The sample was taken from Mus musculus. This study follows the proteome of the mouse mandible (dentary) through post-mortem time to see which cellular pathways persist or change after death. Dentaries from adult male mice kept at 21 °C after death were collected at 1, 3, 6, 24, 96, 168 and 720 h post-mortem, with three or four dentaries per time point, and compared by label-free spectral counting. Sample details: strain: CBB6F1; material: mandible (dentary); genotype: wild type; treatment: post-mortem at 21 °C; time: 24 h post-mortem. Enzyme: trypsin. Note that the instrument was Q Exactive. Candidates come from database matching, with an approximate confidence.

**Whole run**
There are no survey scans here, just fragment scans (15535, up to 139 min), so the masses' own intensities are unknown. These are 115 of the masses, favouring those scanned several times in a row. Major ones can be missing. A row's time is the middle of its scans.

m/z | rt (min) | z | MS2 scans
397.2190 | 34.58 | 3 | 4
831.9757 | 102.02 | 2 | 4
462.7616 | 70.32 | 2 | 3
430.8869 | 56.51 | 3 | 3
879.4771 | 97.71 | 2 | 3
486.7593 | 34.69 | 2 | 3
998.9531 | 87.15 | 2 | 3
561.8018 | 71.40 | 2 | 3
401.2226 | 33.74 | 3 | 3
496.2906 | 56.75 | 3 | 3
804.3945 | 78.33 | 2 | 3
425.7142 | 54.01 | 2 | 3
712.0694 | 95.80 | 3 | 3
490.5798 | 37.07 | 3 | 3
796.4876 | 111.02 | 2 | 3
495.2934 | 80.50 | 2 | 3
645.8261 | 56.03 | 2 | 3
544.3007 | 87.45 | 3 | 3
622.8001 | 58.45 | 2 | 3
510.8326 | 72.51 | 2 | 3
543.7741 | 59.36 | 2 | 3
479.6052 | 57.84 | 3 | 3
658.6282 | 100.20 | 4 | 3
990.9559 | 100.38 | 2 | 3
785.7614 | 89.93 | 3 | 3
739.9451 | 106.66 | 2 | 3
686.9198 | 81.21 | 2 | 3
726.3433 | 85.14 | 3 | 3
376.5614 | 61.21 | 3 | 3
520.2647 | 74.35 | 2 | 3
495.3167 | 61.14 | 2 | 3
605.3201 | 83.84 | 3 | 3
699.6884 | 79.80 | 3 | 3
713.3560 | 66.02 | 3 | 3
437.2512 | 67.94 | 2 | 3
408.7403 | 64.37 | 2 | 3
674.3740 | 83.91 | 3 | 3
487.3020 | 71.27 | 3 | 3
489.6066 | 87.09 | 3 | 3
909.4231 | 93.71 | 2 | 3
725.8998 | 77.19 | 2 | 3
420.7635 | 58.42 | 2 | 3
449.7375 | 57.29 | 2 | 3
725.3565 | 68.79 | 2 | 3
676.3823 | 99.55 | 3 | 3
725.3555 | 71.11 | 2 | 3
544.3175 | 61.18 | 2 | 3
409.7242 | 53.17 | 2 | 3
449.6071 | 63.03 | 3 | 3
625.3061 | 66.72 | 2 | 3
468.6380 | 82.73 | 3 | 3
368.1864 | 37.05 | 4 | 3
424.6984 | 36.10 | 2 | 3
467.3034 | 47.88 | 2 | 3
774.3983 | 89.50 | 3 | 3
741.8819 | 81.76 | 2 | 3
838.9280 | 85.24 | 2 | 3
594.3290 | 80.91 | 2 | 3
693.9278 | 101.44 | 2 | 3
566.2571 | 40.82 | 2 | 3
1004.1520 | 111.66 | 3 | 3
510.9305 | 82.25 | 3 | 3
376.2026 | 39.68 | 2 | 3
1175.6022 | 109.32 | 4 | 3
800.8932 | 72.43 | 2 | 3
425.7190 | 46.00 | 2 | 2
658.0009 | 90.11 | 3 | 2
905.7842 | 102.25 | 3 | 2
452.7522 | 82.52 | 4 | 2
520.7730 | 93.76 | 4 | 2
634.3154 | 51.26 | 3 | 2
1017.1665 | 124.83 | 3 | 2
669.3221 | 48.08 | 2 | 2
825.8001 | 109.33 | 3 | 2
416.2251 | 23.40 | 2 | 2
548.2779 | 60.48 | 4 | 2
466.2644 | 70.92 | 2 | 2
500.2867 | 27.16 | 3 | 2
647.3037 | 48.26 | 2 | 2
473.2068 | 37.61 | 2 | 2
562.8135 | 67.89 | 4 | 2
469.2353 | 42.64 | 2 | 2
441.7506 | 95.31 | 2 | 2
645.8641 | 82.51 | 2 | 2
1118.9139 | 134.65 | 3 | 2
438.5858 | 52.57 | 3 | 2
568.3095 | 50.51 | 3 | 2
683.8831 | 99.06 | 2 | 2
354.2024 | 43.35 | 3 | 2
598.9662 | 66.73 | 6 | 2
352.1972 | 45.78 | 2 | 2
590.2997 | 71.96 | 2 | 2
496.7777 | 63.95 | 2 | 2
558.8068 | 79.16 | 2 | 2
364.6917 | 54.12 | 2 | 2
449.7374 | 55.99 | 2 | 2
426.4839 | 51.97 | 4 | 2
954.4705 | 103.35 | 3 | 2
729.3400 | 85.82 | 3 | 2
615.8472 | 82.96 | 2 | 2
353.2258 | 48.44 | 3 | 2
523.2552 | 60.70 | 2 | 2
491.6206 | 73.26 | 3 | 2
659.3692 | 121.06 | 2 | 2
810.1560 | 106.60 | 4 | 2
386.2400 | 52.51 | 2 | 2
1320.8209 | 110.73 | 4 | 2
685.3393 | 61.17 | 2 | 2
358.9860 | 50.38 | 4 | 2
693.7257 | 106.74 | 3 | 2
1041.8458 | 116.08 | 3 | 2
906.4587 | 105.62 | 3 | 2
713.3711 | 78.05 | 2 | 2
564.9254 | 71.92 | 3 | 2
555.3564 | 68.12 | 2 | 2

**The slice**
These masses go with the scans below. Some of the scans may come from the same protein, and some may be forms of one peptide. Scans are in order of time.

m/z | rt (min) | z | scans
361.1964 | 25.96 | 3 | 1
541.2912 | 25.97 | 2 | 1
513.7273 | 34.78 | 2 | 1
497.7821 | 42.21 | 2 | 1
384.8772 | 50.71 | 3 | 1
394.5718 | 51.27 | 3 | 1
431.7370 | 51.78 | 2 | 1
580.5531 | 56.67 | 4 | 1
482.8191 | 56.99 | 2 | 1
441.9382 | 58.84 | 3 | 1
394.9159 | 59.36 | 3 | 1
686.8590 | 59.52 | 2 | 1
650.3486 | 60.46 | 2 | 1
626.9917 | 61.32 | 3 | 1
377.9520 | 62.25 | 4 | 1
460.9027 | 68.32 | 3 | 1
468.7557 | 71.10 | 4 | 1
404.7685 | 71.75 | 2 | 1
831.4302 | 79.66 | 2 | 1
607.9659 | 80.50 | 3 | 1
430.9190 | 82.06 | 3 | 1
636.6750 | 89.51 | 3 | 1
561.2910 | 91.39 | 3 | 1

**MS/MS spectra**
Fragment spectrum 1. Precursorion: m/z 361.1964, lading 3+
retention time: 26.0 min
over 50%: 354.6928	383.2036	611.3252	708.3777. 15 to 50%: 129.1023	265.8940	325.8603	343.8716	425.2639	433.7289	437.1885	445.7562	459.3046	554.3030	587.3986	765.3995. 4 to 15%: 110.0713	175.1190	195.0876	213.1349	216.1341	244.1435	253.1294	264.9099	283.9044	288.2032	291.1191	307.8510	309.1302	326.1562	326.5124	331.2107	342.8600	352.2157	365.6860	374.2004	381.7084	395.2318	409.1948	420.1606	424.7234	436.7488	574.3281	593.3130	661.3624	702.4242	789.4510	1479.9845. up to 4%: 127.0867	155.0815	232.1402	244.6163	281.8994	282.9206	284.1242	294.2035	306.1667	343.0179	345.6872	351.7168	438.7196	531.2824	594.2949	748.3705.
Ions assigned: imm. H = 110.0713, internal-GP-CO = 127.0867, internal-GP = 155.0815, y1 = 175.1190, y3²⁺ = 213.1349, b2 = 216.1341, internal-PGE = 284.1242, y2 = 288.2032, y5²⁺ = 306.1667, y6-H2O²⁺ = 345.6872, y6²⁺ = 354.6928, b4 = 374.2004, y7²⁺ = 383.2036, y8-H2O²⁺ = 424.7234, y3 = 425.2639, y8²⁺ = 433.7289, y4 = 554.3030, y5-H2O = 593.3130, y5-NH3 = 594.2949, y5 = 611.3252, y6 = 708.3777, y7-NH3 = 748.3705, y7 = 765.3995
Top hit: SKTGPGEHLR (confidence 99%)

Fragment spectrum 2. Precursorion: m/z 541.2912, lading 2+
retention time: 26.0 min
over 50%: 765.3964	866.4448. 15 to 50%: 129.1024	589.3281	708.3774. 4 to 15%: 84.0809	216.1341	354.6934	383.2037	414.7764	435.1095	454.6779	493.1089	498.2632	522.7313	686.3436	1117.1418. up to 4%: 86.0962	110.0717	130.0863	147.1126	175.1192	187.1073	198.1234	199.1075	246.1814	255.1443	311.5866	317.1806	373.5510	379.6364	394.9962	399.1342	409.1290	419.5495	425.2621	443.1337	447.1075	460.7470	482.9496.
The same neutral mass as scan 1, at another charge and at about the same time. The peaks in common include scan 1's b2, y1, y3, y6, y6²⁺, y7 and y7²⁺.
Ions assigned: imm. K-NH3 = 84.0809, imm. L/I = 86.0962, imm. H = 110.0717, y1 = 175.1192, b2-H2O = 198.1234, b2-NH3 = 199.1075, b2 = 216.1341, b3 = 317.1806, y6²⁺ = 354.6934, y7²⁺ = 383.2037, y3 = 425.2621, y6 = 708.3774, y7 = 765.3964, y8 = 866.4448
Top hit: SKTGPGEHLR (confidence 98%)

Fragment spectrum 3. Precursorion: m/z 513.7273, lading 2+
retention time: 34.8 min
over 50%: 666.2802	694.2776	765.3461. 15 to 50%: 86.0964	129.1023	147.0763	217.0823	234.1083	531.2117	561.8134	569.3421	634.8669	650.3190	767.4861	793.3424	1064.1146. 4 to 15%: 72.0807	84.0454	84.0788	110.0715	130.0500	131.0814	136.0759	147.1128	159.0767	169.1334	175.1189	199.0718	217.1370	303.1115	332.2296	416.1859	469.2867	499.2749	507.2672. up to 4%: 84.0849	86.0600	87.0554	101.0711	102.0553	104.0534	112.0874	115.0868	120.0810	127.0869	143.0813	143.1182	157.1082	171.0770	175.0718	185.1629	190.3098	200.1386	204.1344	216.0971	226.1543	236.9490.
Ions assigned: -
Top hit: not identified

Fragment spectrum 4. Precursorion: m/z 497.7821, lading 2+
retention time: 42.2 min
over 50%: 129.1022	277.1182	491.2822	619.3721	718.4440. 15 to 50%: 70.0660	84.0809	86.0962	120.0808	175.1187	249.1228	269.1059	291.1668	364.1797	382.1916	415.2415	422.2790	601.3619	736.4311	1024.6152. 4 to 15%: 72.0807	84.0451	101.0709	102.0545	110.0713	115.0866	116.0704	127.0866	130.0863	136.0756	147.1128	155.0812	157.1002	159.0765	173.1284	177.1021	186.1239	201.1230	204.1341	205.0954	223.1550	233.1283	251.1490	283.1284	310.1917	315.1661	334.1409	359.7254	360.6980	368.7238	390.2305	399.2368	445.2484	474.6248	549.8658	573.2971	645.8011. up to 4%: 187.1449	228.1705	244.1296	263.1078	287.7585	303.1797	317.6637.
Ions assigned: imm. V = 72.0807, imm. E-H2O = 84.0451, imm. K-NH3 = 84.0809, imm. E = 102.0545, imm. F = 120.0808, y1-H2O = 129.1022, y1-NH3 = 130.0863, y1 = 147.1128, internal-TV-CO = 173.1284, y2-H2O = 186.1239, internal-TV = 201.1230, y2 = 204.1341, internal-VK = 228.1705, b4-NH3²⁺ = 244.1296, a2 = 249.1228, b2 = 277.1182, y3 = 291.1668, y6²⁺ = 310.1917, y7²⁺ = 359.7254, y4 = 390.2305, y8-H2O²⁺ = 415.2415, y5 = 491.2822, y6-H2O = 601.3619, y6 = 619.3721, y7 = 718.4440
Top hit: FEVKTVSGK (confidence 99%)

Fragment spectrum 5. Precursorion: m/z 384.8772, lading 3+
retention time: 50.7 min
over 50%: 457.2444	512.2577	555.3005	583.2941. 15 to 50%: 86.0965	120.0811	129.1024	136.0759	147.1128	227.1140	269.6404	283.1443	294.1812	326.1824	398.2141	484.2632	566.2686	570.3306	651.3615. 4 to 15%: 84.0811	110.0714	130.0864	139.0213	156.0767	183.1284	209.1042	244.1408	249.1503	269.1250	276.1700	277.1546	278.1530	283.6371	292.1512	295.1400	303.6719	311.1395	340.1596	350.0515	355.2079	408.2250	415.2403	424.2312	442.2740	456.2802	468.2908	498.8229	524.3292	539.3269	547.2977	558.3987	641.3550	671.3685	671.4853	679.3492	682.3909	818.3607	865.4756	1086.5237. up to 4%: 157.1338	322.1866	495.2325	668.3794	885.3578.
Ions assigned: imm. K-NH3 = 84.0811, imm. L/I = 86.0965, imm. F = 120.0811, y1-H2O = 129.1024, y1-NH3 = 130.0864, imm. Y = 136.0759, y1 = 147.1128, b2-NH3 = 227.1140, b2 = 244.1408, internal-PGN = 269.1250, y2-H2O = 276.1700, y2-NH3 = 277.1546, b6-H2O²⁺ = 283.1443, b6-NH3²⁺ = 283.6371, b6²⁺ = 292.1512, y2 = 294.1812, internal-YF = 311.1395, internal-PGNA = 340.1596, b4 = 398.2141, y3 = 457.2444, a5 = 484.2632, b5-NH3 = 495.2325, b5 = 512.2577, a6 = 555.3005, b6-NH3 = 566.2686, y4 = 570.3306, b6 = 583.2941, b7-NH3 = 679.3492
Top hit: SRPGNALYFK (confidence 99%)

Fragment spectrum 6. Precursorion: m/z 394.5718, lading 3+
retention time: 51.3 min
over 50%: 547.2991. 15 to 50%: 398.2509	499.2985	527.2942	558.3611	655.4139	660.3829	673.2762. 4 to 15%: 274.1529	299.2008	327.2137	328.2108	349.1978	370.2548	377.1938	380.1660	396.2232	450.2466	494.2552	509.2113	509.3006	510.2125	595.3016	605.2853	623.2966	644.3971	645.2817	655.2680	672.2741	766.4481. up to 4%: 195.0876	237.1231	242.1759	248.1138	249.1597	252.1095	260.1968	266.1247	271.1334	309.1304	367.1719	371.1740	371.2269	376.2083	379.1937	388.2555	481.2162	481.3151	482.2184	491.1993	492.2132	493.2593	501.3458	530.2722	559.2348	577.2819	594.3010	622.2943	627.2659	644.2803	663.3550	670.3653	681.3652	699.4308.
Ions assigned: y2 = 260.1968, b3 = 327.2137, y6²⁺ = 328.2108, a4 = 370.2548, y3-NH3 = 371.2269, y3 = 388.2555, internal-PGIQ = 396.2232, b4 = 398.2509, a5 = 499.2985, b10-H2O²⁺ = 509.3006, b5 = 527.2942, y5 = 558.3611, y6 = 655.4139, b7-H2O = 663.3550, b7 = 681.3652, y7-H2O = 766.4481
Top hit: RAVAEPGIQLK (confidence 99%)

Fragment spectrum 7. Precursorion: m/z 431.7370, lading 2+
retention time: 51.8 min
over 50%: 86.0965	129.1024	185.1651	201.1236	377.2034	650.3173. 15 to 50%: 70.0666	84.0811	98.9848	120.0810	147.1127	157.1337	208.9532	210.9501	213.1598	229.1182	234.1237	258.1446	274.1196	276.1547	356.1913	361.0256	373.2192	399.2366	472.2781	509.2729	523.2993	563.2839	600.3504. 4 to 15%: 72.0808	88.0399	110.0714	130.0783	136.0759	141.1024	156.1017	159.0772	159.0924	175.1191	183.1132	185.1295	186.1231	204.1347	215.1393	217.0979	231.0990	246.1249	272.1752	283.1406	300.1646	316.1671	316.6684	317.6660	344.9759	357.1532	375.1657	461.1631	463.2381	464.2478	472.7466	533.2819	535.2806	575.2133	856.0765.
Ions assigned: imm. V = 72.0808, imm. K-NH3 = 84.0811, imm. L/I = 86.0965, y1-H2O = 129.1024, y1 = 147.1127, imm. W = 159.0924, a2 = 185.1651, b2 = 213.1598, y2-H2O = 258.1446, y2 = 276.1547, internal-SWT-H2O = 357.1532, internal-SWT = 375.1657, y3 = 377.2034, y4 = 563.2839, y5 = 650.3173
Top hit: IVSWTEK (confidence 99%)

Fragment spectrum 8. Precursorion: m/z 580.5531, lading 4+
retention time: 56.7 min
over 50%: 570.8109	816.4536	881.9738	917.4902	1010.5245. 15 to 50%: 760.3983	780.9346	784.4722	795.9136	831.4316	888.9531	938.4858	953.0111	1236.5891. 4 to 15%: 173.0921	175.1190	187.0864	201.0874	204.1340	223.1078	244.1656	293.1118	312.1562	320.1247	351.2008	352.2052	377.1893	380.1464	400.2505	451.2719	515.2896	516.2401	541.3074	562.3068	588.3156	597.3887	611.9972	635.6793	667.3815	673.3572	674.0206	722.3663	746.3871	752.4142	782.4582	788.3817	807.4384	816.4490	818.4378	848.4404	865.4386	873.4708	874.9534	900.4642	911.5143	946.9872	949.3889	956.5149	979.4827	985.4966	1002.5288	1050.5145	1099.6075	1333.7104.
Ions assigned: a2 = 173.0921, b2 = 201.0874, y2 = 244.1656, y10-H2O²⁺ = 541.3074, y16³⁺ = 588.3156, y17³⁺ = 611.9972, y18³⁺ = 635.6793, y19³⁺ = 674.0206, y14²⁺ = 780.9346, y7 = 784.4722, y15²⁺ = 816.4536, y16²⁺ = 881.9738, y17²⁺ = 917.4902, y18²⁺ = 953.0111, y19²⁺ = 1010.5245, y10 = 1099.6075
Top hit: AEVDAAMAARPHSIDGRVVEPK (confidence 99%)

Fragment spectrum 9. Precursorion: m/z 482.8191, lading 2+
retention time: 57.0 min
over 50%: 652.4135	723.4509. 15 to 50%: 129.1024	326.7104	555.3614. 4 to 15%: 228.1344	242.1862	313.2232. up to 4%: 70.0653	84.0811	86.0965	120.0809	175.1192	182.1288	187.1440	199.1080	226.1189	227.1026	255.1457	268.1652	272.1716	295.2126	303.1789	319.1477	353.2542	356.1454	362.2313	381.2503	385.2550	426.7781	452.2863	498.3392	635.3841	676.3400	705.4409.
Ions assigned: imm. P = 70.0653, imm. K-NH3 = 84.0811, imm. L/I = 86.0965, y1 = 175.1192, b2 = 242.1862, y6²⁺ = 362.2313, y3 = 385.2550, internal-IQPL = 452.2863, y4 = 498.3392, y6 = 723.4509
Top hit: KIQPLPLR (confidence 85%); or something unlisted (confidence 15%)

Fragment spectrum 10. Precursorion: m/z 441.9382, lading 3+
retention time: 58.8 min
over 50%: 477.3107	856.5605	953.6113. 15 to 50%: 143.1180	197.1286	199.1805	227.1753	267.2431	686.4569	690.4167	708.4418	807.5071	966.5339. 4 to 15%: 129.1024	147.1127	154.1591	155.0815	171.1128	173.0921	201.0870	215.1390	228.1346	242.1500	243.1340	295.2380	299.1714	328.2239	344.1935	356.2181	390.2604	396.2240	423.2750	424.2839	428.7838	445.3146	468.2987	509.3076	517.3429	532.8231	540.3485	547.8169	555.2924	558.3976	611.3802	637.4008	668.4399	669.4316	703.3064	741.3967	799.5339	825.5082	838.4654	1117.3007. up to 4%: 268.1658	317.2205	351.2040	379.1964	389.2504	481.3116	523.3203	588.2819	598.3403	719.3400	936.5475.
Ions assigned: y1-H2O = 129.1024, a2 = 143.1180, y1 = 147.1127, internal-PG = 155.0815, b2 = 171.1128, internal-AE-CO = 173.0921, internal-AE = 201.0870, b3 = 242.1500, internal-PGI = 268.1658, internal-GIQ = 299.1714, y3 = 317.2205, internal-PGIQ = 396.2240, y8²⁺ = 428.7838, y4 = 445.3146, y9²⁺ = 477.3107, internal-PGIQL = 509.3076, y10-H2O²⁺ = 532.8231, y5 = 558.3976, internal-PGIQLK = 637.4008, y6-NH3 = 669.4316, y6 = 686.4569, y7 = 799.5339, y8 = 856.5605, y9 = 953.6113
Top hit: AVAEPGIQLKAVK (confidence 99%)

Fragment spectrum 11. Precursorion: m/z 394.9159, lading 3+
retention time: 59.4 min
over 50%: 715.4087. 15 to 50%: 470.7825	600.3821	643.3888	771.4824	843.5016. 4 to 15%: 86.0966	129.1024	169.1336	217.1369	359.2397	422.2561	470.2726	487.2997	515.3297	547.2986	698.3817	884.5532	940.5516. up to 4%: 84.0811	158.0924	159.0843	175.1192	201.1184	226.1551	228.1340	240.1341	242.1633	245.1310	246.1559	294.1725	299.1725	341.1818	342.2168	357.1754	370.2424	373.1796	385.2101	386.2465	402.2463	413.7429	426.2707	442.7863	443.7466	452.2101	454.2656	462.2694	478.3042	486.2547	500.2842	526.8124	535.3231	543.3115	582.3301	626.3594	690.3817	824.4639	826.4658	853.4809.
Ions assigned: imm. K-NH3 = 84.0811, imm. L/I = 86.0966, y1-NH3 = 158.0924, y1 = 175.1192, b2 = 228.1340, b3 = 299.1725, y6²⁺ = 386.2465, y3 = 402.2463, y7²⁺ = 442.7863, y8²⁺ = 478.3042, y4 = 515.3297, y9-NH3²⁺ = 526.8124, y9²⁺ = 535.3231, y5-NH3 = 626.3594, y5 = 643.3888, y6 = 771.4824
Top hit: INALKQLQVR (confidence 99%)

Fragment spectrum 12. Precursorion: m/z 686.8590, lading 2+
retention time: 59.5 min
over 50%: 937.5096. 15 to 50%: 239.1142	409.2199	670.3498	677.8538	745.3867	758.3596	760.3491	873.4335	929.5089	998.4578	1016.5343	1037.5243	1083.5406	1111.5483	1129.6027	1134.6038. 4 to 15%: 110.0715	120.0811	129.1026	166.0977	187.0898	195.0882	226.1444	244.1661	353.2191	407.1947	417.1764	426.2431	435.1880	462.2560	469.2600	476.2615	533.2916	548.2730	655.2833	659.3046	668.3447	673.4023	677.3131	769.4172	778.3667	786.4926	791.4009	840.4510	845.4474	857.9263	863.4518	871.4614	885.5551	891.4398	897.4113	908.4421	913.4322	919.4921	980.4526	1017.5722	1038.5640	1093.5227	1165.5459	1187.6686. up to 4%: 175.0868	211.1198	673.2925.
Ions assigned: imm. H = 110.0715, y1-H2O = 129.1026, a2 = 211.1198, b2 = 239.1142, y2 = 244.1661, internal-PSSY = 435.1880, internal-PSSYI = 548.2730, b6-H2O = 655.2833, b6 = 673.2925, internal-PSSYIE = 677.3131, parent-H2O²⁺ = 677.8538, b8-H2O = 897.4113, b9-H2O = 998.4578, b10-H2O = 1111.5483, y10 = 1134.6038
Top hit: HTPSSYIETLPK (confidence 65%); or something unlisted (confidence 35%)

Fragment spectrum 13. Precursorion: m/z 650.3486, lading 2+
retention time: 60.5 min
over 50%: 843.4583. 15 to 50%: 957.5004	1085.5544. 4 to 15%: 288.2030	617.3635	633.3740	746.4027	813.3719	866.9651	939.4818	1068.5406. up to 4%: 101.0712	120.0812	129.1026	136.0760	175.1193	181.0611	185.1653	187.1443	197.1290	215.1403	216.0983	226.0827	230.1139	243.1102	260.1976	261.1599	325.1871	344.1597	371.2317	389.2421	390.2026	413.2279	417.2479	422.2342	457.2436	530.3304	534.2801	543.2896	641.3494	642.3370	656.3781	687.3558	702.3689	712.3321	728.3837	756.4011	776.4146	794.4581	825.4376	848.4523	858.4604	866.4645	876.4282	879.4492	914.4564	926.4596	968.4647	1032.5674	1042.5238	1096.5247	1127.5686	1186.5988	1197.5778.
Ions assigned: imm. Q = 101.0712, y1 = 175.1193, a2 = 187.1443, b2-H2O = 197.1290, b2 = 215.1403, internal-TQ = 230.1139, internal-QN = 243.1102, y2 = 288.2030, b3-H2O = 325.1871, internal-TQN = 344.1597, y7-H2O²⁺ = 413.2279, y3 = 417.2479, y7²⁺ = 422.2342, b4 = 457.2436, y4 = 530.3304, y9-H2O²⁺ = 534.2801, y9²⁺ = 543.2896, y5 = 617.3635, parent-H2O²⁺ = 641.3494, y6-H2O = 728.3837, y6 = 746.4027, y7-H2O = 825.4376, y7 = 843.4583, y8-H2O = 939.4818, y8 = 957.5004, y9-NH3 = 1068.5406, y9 = 1085.5544, y10 = 1186.5988
Top hit: LTQNPESIELR (confidence 99%)

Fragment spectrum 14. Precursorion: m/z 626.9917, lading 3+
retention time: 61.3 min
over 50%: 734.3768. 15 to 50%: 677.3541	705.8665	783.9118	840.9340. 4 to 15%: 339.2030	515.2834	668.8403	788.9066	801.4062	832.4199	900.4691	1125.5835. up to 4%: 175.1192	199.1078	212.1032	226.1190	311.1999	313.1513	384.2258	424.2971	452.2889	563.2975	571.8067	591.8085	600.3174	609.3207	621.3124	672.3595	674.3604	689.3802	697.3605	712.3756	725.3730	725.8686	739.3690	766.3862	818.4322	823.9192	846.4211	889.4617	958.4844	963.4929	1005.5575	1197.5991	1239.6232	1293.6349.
Ions assigned: y1 = 175.1192, b2 = 199.1078, internal-PN = 212.1032, internal-PQ = 226.1190, b3 = 313.1513, y9-NH3²⁺ = 563.2975, y9²⁺ = 571.8067, y10-NH3²⁺ = 591.8085, y10²⁺ = 600.3174, parent-NH3³⁺ = 621.3124, y12-NH3²⁺ = 668.8403, y5-NH3 = 672.3595, y12²⁺ = 677.3541, y5 = 689.3802, y13²⁺ = 705.8665, y14-H2O²⁺ = 725.3730, y14-NH3²⁺ = 725.8686, y14²⁺ = 734.3768, y15²⁺ = 783.9118, y6-NH3 = 801.4062, y6 = 818.4322, y16-NH3²⁺ = 832.4199, y16²⁺ = 840.9340, y17²⁺ = 889.4617, y7-NH3 = 900.4691, y9-NH3 = 1125.5835, y11-NH3 = 1239.6232
Top hit: TPNVGGPGGPQVEWTARR (confidence 99%)

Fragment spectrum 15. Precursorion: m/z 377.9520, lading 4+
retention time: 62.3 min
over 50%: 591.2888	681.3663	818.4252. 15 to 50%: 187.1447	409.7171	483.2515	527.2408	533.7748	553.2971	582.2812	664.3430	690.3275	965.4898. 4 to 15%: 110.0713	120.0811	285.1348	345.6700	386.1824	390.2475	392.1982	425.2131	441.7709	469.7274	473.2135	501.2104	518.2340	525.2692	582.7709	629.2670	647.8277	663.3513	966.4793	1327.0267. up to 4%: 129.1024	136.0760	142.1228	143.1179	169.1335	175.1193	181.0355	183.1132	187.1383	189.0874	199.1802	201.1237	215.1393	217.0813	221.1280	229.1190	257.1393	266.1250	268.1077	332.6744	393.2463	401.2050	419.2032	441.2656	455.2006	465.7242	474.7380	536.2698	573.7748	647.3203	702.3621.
Ions assigned: imm. H = 110.0713, imm. F = 120.0811, y1-H2O = 129.1024, imm. Y = 136.0760, a2 = 187.1447, internal-DT-CO = 189.0874, internal-ID-CO = 201.1237, b2 = 215.1393, internal-DT = 217.0813, internal-ID = 229.1190, internal-FH-CO = 257.1393, internal-HQ = 266.1250, internal-FH = 285.1348, y5-NH3²⁺ = 332.6744, internal-TFH = 386.1824, y3 = 390.2475, y6-NH3²⁺ = 401.2050, y6²⁺ = 409.7171, y7-NH3²⁺ = 474.7380, y7²⁺ = 483.2515, internal-DTFH = 501.2104, y8²⁺ = 533.7748, y9-H2O²⁺ = 582.2812, y9-NH3²⁺ = 582.7709, y9²⁺ = 591.2888, y10²⁺ = 647.8277, y5-H2O = 663.3513, y5-NH3 = 664.3430, y5 = 681.3663, y6 = 818.4252, y7 = 965.4898
Top hit: TIIDTFHQYSRK (confidence 99%)

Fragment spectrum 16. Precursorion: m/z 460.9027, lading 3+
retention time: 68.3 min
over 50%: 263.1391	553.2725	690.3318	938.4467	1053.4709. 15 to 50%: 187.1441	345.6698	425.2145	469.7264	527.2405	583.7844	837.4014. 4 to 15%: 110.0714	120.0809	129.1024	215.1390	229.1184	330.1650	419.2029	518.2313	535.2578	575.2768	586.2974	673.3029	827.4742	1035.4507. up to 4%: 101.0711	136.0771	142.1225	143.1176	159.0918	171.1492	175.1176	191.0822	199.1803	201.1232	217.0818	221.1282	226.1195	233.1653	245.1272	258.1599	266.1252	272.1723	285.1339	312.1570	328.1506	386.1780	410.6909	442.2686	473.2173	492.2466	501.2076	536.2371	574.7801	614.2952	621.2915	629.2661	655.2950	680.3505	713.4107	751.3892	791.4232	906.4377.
Relative to scan 15, the neutral mass is about 128.09 Da lighter. Recurring here: that scan's b2. Shifted by that mass, divided by the ion's charge: scan 15's y5 to 553.2725 (y4 here), y6 to 690.3318 (y5 here), y6²⁺ to 345.6698 (y5²⁺ here), y7 to 837.4014 (y6 here), y7²⁺ to 419.2029 (y6²⁺ here).
Ions assigned: imm. Q = 101.0711, imm. H = 110.0714, imm. F = 120.0809, imm. Y = 136.0771, y1 = 175.1176, a2 = 187.1441, internal-ID-CO = 201.1232, b2 = 215.1390, internal-DT = 217.0818, internal-ID = 229.1184, y2-NH3 = 245.1272, internal-HQ = 266.1252, internal-FH = 285.1339, internal-IDT-H2O = 312.1570, internal-IDT = 330.1650, y5²⁺ = 345.6698, y6-NH3²⁺ = 410.6909, y6²⁺ = 419.2029, y3 = 425.2145, y7²⁺ = 469.7264, internal-DTFH = 501.2076, y8-H2O²⁺ = 518.2313, y8²⁺ = 527.2405, y4-H2O = 535.2578, y4 = 553.2725, y9-H2O²⁺ = 574.7801, y9²⁺ = 583.7844, y5-NH3 = 673.3029, y5 = 690.3318, y6 = 837.4014, y7 = 938.4467, y8 = 1053.4709
Top hit: TIIDTFHQYSR (confidence 99%)

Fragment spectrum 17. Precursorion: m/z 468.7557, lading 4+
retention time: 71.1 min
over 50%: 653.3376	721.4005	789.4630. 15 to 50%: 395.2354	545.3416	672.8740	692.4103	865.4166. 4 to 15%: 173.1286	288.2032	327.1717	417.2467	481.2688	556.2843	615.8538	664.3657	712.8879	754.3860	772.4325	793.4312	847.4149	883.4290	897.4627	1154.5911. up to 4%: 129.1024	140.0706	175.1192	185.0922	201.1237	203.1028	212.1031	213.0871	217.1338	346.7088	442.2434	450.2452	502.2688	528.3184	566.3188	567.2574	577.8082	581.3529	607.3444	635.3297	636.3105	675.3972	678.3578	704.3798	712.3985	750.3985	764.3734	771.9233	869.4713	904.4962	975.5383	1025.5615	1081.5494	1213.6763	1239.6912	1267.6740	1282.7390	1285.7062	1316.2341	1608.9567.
Ions assigned: a2 = 173.1286, y1 = 175.1192, internal-DP-CO = 185.0922, b2 = 201.1237, internal-PN = 212.1031, internal-DP = 213.0871, y2 = 288.2032, y5²⁺ = 346.7088, y6²⁺ = 395.2354, y3 = 417.2467, internal-VRAD = 442.2434, y12³⁺ = 481.2688, internal-PFKE = 502.2688, y4-NH3 = 528.3184, y4 = 545.3416, y9²⁺ = 566.3188, y10-NH3²⁺ = 607.3444, y10²⁺ = 615.8538, internal-PNVRAD = 653.3376, y11-NH3²⁺ = 664.3657, y11²⁺ = 672.8740, y5 = 692.4103, y12-H2O²⁺ = 712.3985, y12-NH3²⁺ = 712.8879, y12²⁺ = 721.4005, y13²⁺ = 771.9233, y6-NH3 = 772.4325, y6 = 789.4630, y7 = 904.4962, y10-NH3 = 1213.6763
Top hit: SIETPNVRADPFKELR (confidence 99%)

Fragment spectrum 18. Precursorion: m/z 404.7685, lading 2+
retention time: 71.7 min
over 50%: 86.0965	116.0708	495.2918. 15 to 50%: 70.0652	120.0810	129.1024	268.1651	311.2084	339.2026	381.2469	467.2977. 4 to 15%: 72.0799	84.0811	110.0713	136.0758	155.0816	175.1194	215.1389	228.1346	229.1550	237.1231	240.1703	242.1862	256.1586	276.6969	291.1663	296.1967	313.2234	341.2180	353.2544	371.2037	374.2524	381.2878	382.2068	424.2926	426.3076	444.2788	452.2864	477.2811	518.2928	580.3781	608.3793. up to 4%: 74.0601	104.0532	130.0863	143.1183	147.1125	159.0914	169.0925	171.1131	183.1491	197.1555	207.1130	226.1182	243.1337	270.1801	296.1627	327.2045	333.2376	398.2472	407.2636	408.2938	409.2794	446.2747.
Ions assigned: -
Top hit: none found

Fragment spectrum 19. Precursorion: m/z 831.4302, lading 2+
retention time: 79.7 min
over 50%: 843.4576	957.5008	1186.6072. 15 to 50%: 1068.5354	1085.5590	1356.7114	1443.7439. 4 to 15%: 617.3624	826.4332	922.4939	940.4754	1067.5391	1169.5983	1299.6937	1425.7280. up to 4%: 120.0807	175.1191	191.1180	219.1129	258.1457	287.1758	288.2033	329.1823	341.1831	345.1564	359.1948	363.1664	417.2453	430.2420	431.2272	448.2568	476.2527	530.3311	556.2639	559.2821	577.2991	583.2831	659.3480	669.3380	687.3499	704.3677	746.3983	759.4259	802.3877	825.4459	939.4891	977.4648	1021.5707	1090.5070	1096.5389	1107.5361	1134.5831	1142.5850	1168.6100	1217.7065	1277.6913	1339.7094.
Relative to scan 13, the neutral mass is about 362.16 Da heavier. Shared peaks include scan 13's y3, y4, y5, y6, y7, y8, y9 and y10. Moved by the same mass: that scan's b2 to 577.2991 (b6 here).
Ions assigned: imm. F = 120.0807, y1 = 175.1191, a2 = 191.1180, b2 = 219.1129, internal-SGL = 258.1457, y2 = 288.2033, b4-H2O = 345.1564, internal-SGLT = 359.1948, b4 = 363.1664, y3 = 417.2453, a5 = 448.2568, b5 = 476.2527, y4 = 530.3311, internal-PESIE = 556.2639, b6-H2O = 559.2821, b6 = 577.2991, y5 = 617.3624, b7-H2O = 687.3499, y6 = 746.3983, y7-H2O = 825.4459, y7-NH3 = 826.4332, y7 = 843.4576, y8-H2O = 939.4891, y8-NH3 = 940.4754, y8 = 957.5008, y9-H2O = 1067.5391, y9-NH3 = 1068.5354, y9 = 1085.5590, y10 = 1186.6072, y11 = 1299.6937, y12 = 1356.7114, y13-H2O = 1425.7280, y13 = 1443.7439
Top hit: AFSGLTQNPESIELR (confidence 99%)

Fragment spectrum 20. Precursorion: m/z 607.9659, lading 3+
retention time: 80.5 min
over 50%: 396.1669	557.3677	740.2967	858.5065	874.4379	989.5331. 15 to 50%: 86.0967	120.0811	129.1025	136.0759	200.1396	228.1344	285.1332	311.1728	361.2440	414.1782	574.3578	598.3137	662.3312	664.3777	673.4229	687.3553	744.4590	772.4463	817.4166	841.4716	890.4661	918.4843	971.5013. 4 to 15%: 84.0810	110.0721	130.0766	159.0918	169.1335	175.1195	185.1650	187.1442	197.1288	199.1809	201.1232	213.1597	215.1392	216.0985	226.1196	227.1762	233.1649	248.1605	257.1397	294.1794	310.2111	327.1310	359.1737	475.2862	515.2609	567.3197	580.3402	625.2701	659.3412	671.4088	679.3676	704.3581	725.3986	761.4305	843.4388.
Ions assigned: imm. K-NH3 = 84.0810, imm. L/I = 86.0967, imm. H = 110.0721, imm. F = 120.0811, y1-H2O = 129.1025, imm. Y = 136.0759, y2 = 248.1605, a2 = 257.1397, b2 = 285.1332, internal-PVL = 310.2111, internal-NPV = 311.1728, internal-PND = 327.1310, y3 = 361.2440, b3-H2O = 396.1669, b3 = 414.1782, y5 = 557.3677, b5 = 625.2701, y6 = 671.4088, b6 = 740.2967, y7 = 772.4463
Top hit: HFEPNDYFTNPVLTK (confidence 99%)

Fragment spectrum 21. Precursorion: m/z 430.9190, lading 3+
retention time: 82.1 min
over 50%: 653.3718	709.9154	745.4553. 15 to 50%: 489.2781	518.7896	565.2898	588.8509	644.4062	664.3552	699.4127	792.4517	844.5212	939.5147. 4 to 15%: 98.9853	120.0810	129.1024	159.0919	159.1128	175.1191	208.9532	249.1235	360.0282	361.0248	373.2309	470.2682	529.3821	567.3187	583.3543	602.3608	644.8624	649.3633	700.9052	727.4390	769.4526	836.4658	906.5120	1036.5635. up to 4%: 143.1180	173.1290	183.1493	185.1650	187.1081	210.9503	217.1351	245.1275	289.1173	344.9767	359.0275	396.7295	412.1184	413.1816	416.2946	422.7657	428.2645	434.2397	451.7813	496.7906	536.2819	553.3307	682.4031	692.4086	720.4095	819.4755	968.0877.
Ions assigned: imm. F = 120.0810, y1 = 175.1191, a2 = 249.1235, y6²⁺ = 373.2309, y3 = 416.2946, y7²⁺ = 422.7657, y4 = 529.3821, y5 = 644.4062, y6-H2O = 727.4390, y6 = 745.4553, y7 = 844.5212
Top hit: FEGIVTDLIKR (confidence 99%)

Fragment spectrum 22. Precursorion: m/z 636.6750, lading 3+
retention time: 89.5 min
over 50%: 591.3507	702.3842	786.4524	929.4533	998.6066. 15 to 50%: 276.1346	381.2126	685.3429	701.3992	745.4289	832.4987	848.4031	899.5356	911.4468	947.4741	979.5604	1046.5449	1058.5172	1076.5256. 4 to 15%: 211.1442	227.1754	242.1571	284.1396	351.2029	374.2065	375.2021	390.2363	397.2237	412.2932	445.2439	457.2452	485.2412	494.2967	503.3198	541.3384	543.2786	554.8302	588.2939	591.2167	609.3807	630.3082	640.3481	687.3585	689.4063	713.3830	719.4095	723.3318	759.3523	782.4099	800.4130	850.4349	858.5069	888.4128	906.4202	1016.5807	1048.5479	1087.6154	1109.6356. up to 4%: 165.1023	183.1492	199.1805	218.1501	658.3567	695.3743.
Ions assigned: internal-PL-CO = 183.1492, internal-PL = 211.1442, y2 = 218.1501, internal-PLY = 374.2065, y3 = 381.2126, b4 = 412.2932, internal-PLYA = 445.2439, y4 = 494.2967, b5 = 541.3384, y5 = 591.3507, b7-H2O = 695.3743, y6-NH3 = 702.3842, b7 = 713.3830, y6 = 719.4095, b8-H2O = 782.4099, b8 = 800.4130, y7 = 832.4987, b9-H2O = 911.4468, b9 = 929.4533, y8 = 979.5604, b10-H2O = 1058.5172, b10 = 1076.5256
Top hit: GLKLEGDSEFLQPLYAK (confidence 99%)

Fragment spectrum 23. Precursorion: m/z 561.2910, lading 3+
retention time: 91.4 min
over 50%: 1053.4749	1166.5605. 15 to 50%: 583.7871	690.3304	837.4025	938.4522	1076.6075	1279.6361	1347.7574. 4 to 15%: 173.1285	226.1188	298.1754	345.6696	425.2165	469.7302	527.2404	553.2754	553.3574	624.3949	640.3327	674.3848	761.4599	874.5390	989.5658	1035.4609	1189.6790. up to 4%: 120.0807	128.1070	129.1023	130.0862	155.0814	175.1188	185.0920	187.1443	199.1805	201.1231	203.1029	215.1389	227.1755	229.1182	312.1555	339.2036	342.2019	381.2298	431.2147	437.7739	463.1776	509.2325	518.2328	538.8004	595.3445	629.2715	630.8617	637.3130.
Compared with scan 16, this peptide measures about 301.16 Da heavier. The peaks in common include scan 16's y5, y5²⁺, y6, y7, y7²⁺, y8, y8²⁺ and y9²⁺.
Ions assigned: imm. F = 120.0807, a2 = 173.1285, y1 = 175.1188, internal-TT-H2O = 185.0920, internal-IT-CO = 187.1443, internal-II-CO = 199.1805, b2 = 201.1231, internal-TT = 203.1029, internal-IT = 215.1389, internal-II = 227.1755, internal-ID = 229.1182, internal-IID = 342.2019, y5²⁺ = 345.6696, y3 = 425.2165, y7²⁺ = 469.7302, y8-H2O²⁺ = 518.2328, y8²⁺ = 527.2404, y4 = 553.2754, y9²⁺ = 583.7871, y10²⁺ = 640.3327, y5 = 690.3304, y6 = 837.4025, y7 = 938.4522, y8-H2O = 1035.4609, y8 = 1053.4749, y9 = 1166.5605, y10 = 1279.6361
Top hit: SITTIIDTFHQYSR (confidence 99%)

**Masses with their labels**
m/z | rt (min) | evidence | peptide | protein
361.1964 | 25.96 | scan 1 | SKTGPGEHLR | Thbs4
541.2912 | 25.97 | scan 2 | SKTGPGEHLR | Thbs4
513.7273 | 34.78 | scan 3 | no label | -
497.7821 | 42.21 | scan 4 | FEVKTVSGK | Sgcd
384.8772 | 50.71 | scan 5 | SRPGNALYFK | Sgcd
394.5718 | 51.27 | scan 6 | RAVAEPGIQLK | Thbs4 (or a close relative)
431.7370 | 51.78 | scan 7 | IVSWTEK | Cpa3
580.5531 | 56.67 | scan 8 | AEVDAAMAARPHSIDGRVVEPK | Hnrnpa2b1
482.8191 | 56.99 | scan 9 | KIQPLPLR | Klk6
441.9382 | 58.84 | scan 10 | AVAEPGIQLKAVK | Thbs4 (or a close relative)
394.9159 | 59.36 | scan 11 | INALKQLQVR | Nap1l4
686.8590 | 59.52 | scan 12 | HTPSSYIETLPK (uncertain) | Nap1l4, if the peptide is right
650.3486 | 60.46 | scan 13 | LTQNPESIELR | Thbs4
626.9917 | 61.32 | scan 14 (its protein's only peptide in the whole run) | TPNVGGPGGPQVEWTARR | Myh14 (rests on one peptide)
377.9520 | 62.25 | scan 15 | TIIDTFHQYSRK | S100a9
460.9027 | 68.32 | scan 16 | TIIDTFHQYSR | S100a9
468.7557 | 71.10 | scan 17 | SIETPNVRADPFKELR | Sgcd
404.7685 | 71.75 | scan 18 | no label | -
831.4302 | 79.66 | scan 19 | AFSGLTQNPESIELR | Thbs4
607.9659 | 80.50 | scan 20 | HFEPNDYFTNPVLTK | Nap1l4
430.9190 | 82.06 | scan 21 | FEGIVTDLIKR | Hspa9
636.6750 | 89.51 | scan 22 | GLKLEGDSEFLQPLYAK | Sgcd
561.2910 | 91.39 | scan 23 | SITTIIDTFHQYSR | S100a9

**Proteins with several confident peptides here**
- Scans 1, 2, 6, 10, 13 and 19: 5 peptides of Thrombospondin-4 (Thbs4, Q9Z1T2). These scans cover residues 161-175 and 829-852 of its 963 residues. 2 of the peptides could also come from a close relative.
- Scans 4, 5, 17 and 22: 4 peptides of Delta-sarcoglycan (Sgcd, P82347). These scans cover residues 75-91, 95-104, 138-146 and 176-191 of its 289 residues.
- Scans 11 and 20: 2 peptides of Nucleosome assembly protein 1-like 4 (Nap1l4, Q78ZA7). These scans cover residues 67-76 and 209-223 of its 375 residues. Scan 12 may belong here too.
- Scans 15, 16 and 23: 3 peptides of Protein S100-A9 (S100a9, P31725). These scans cover residues 12-26 of its 113 residues.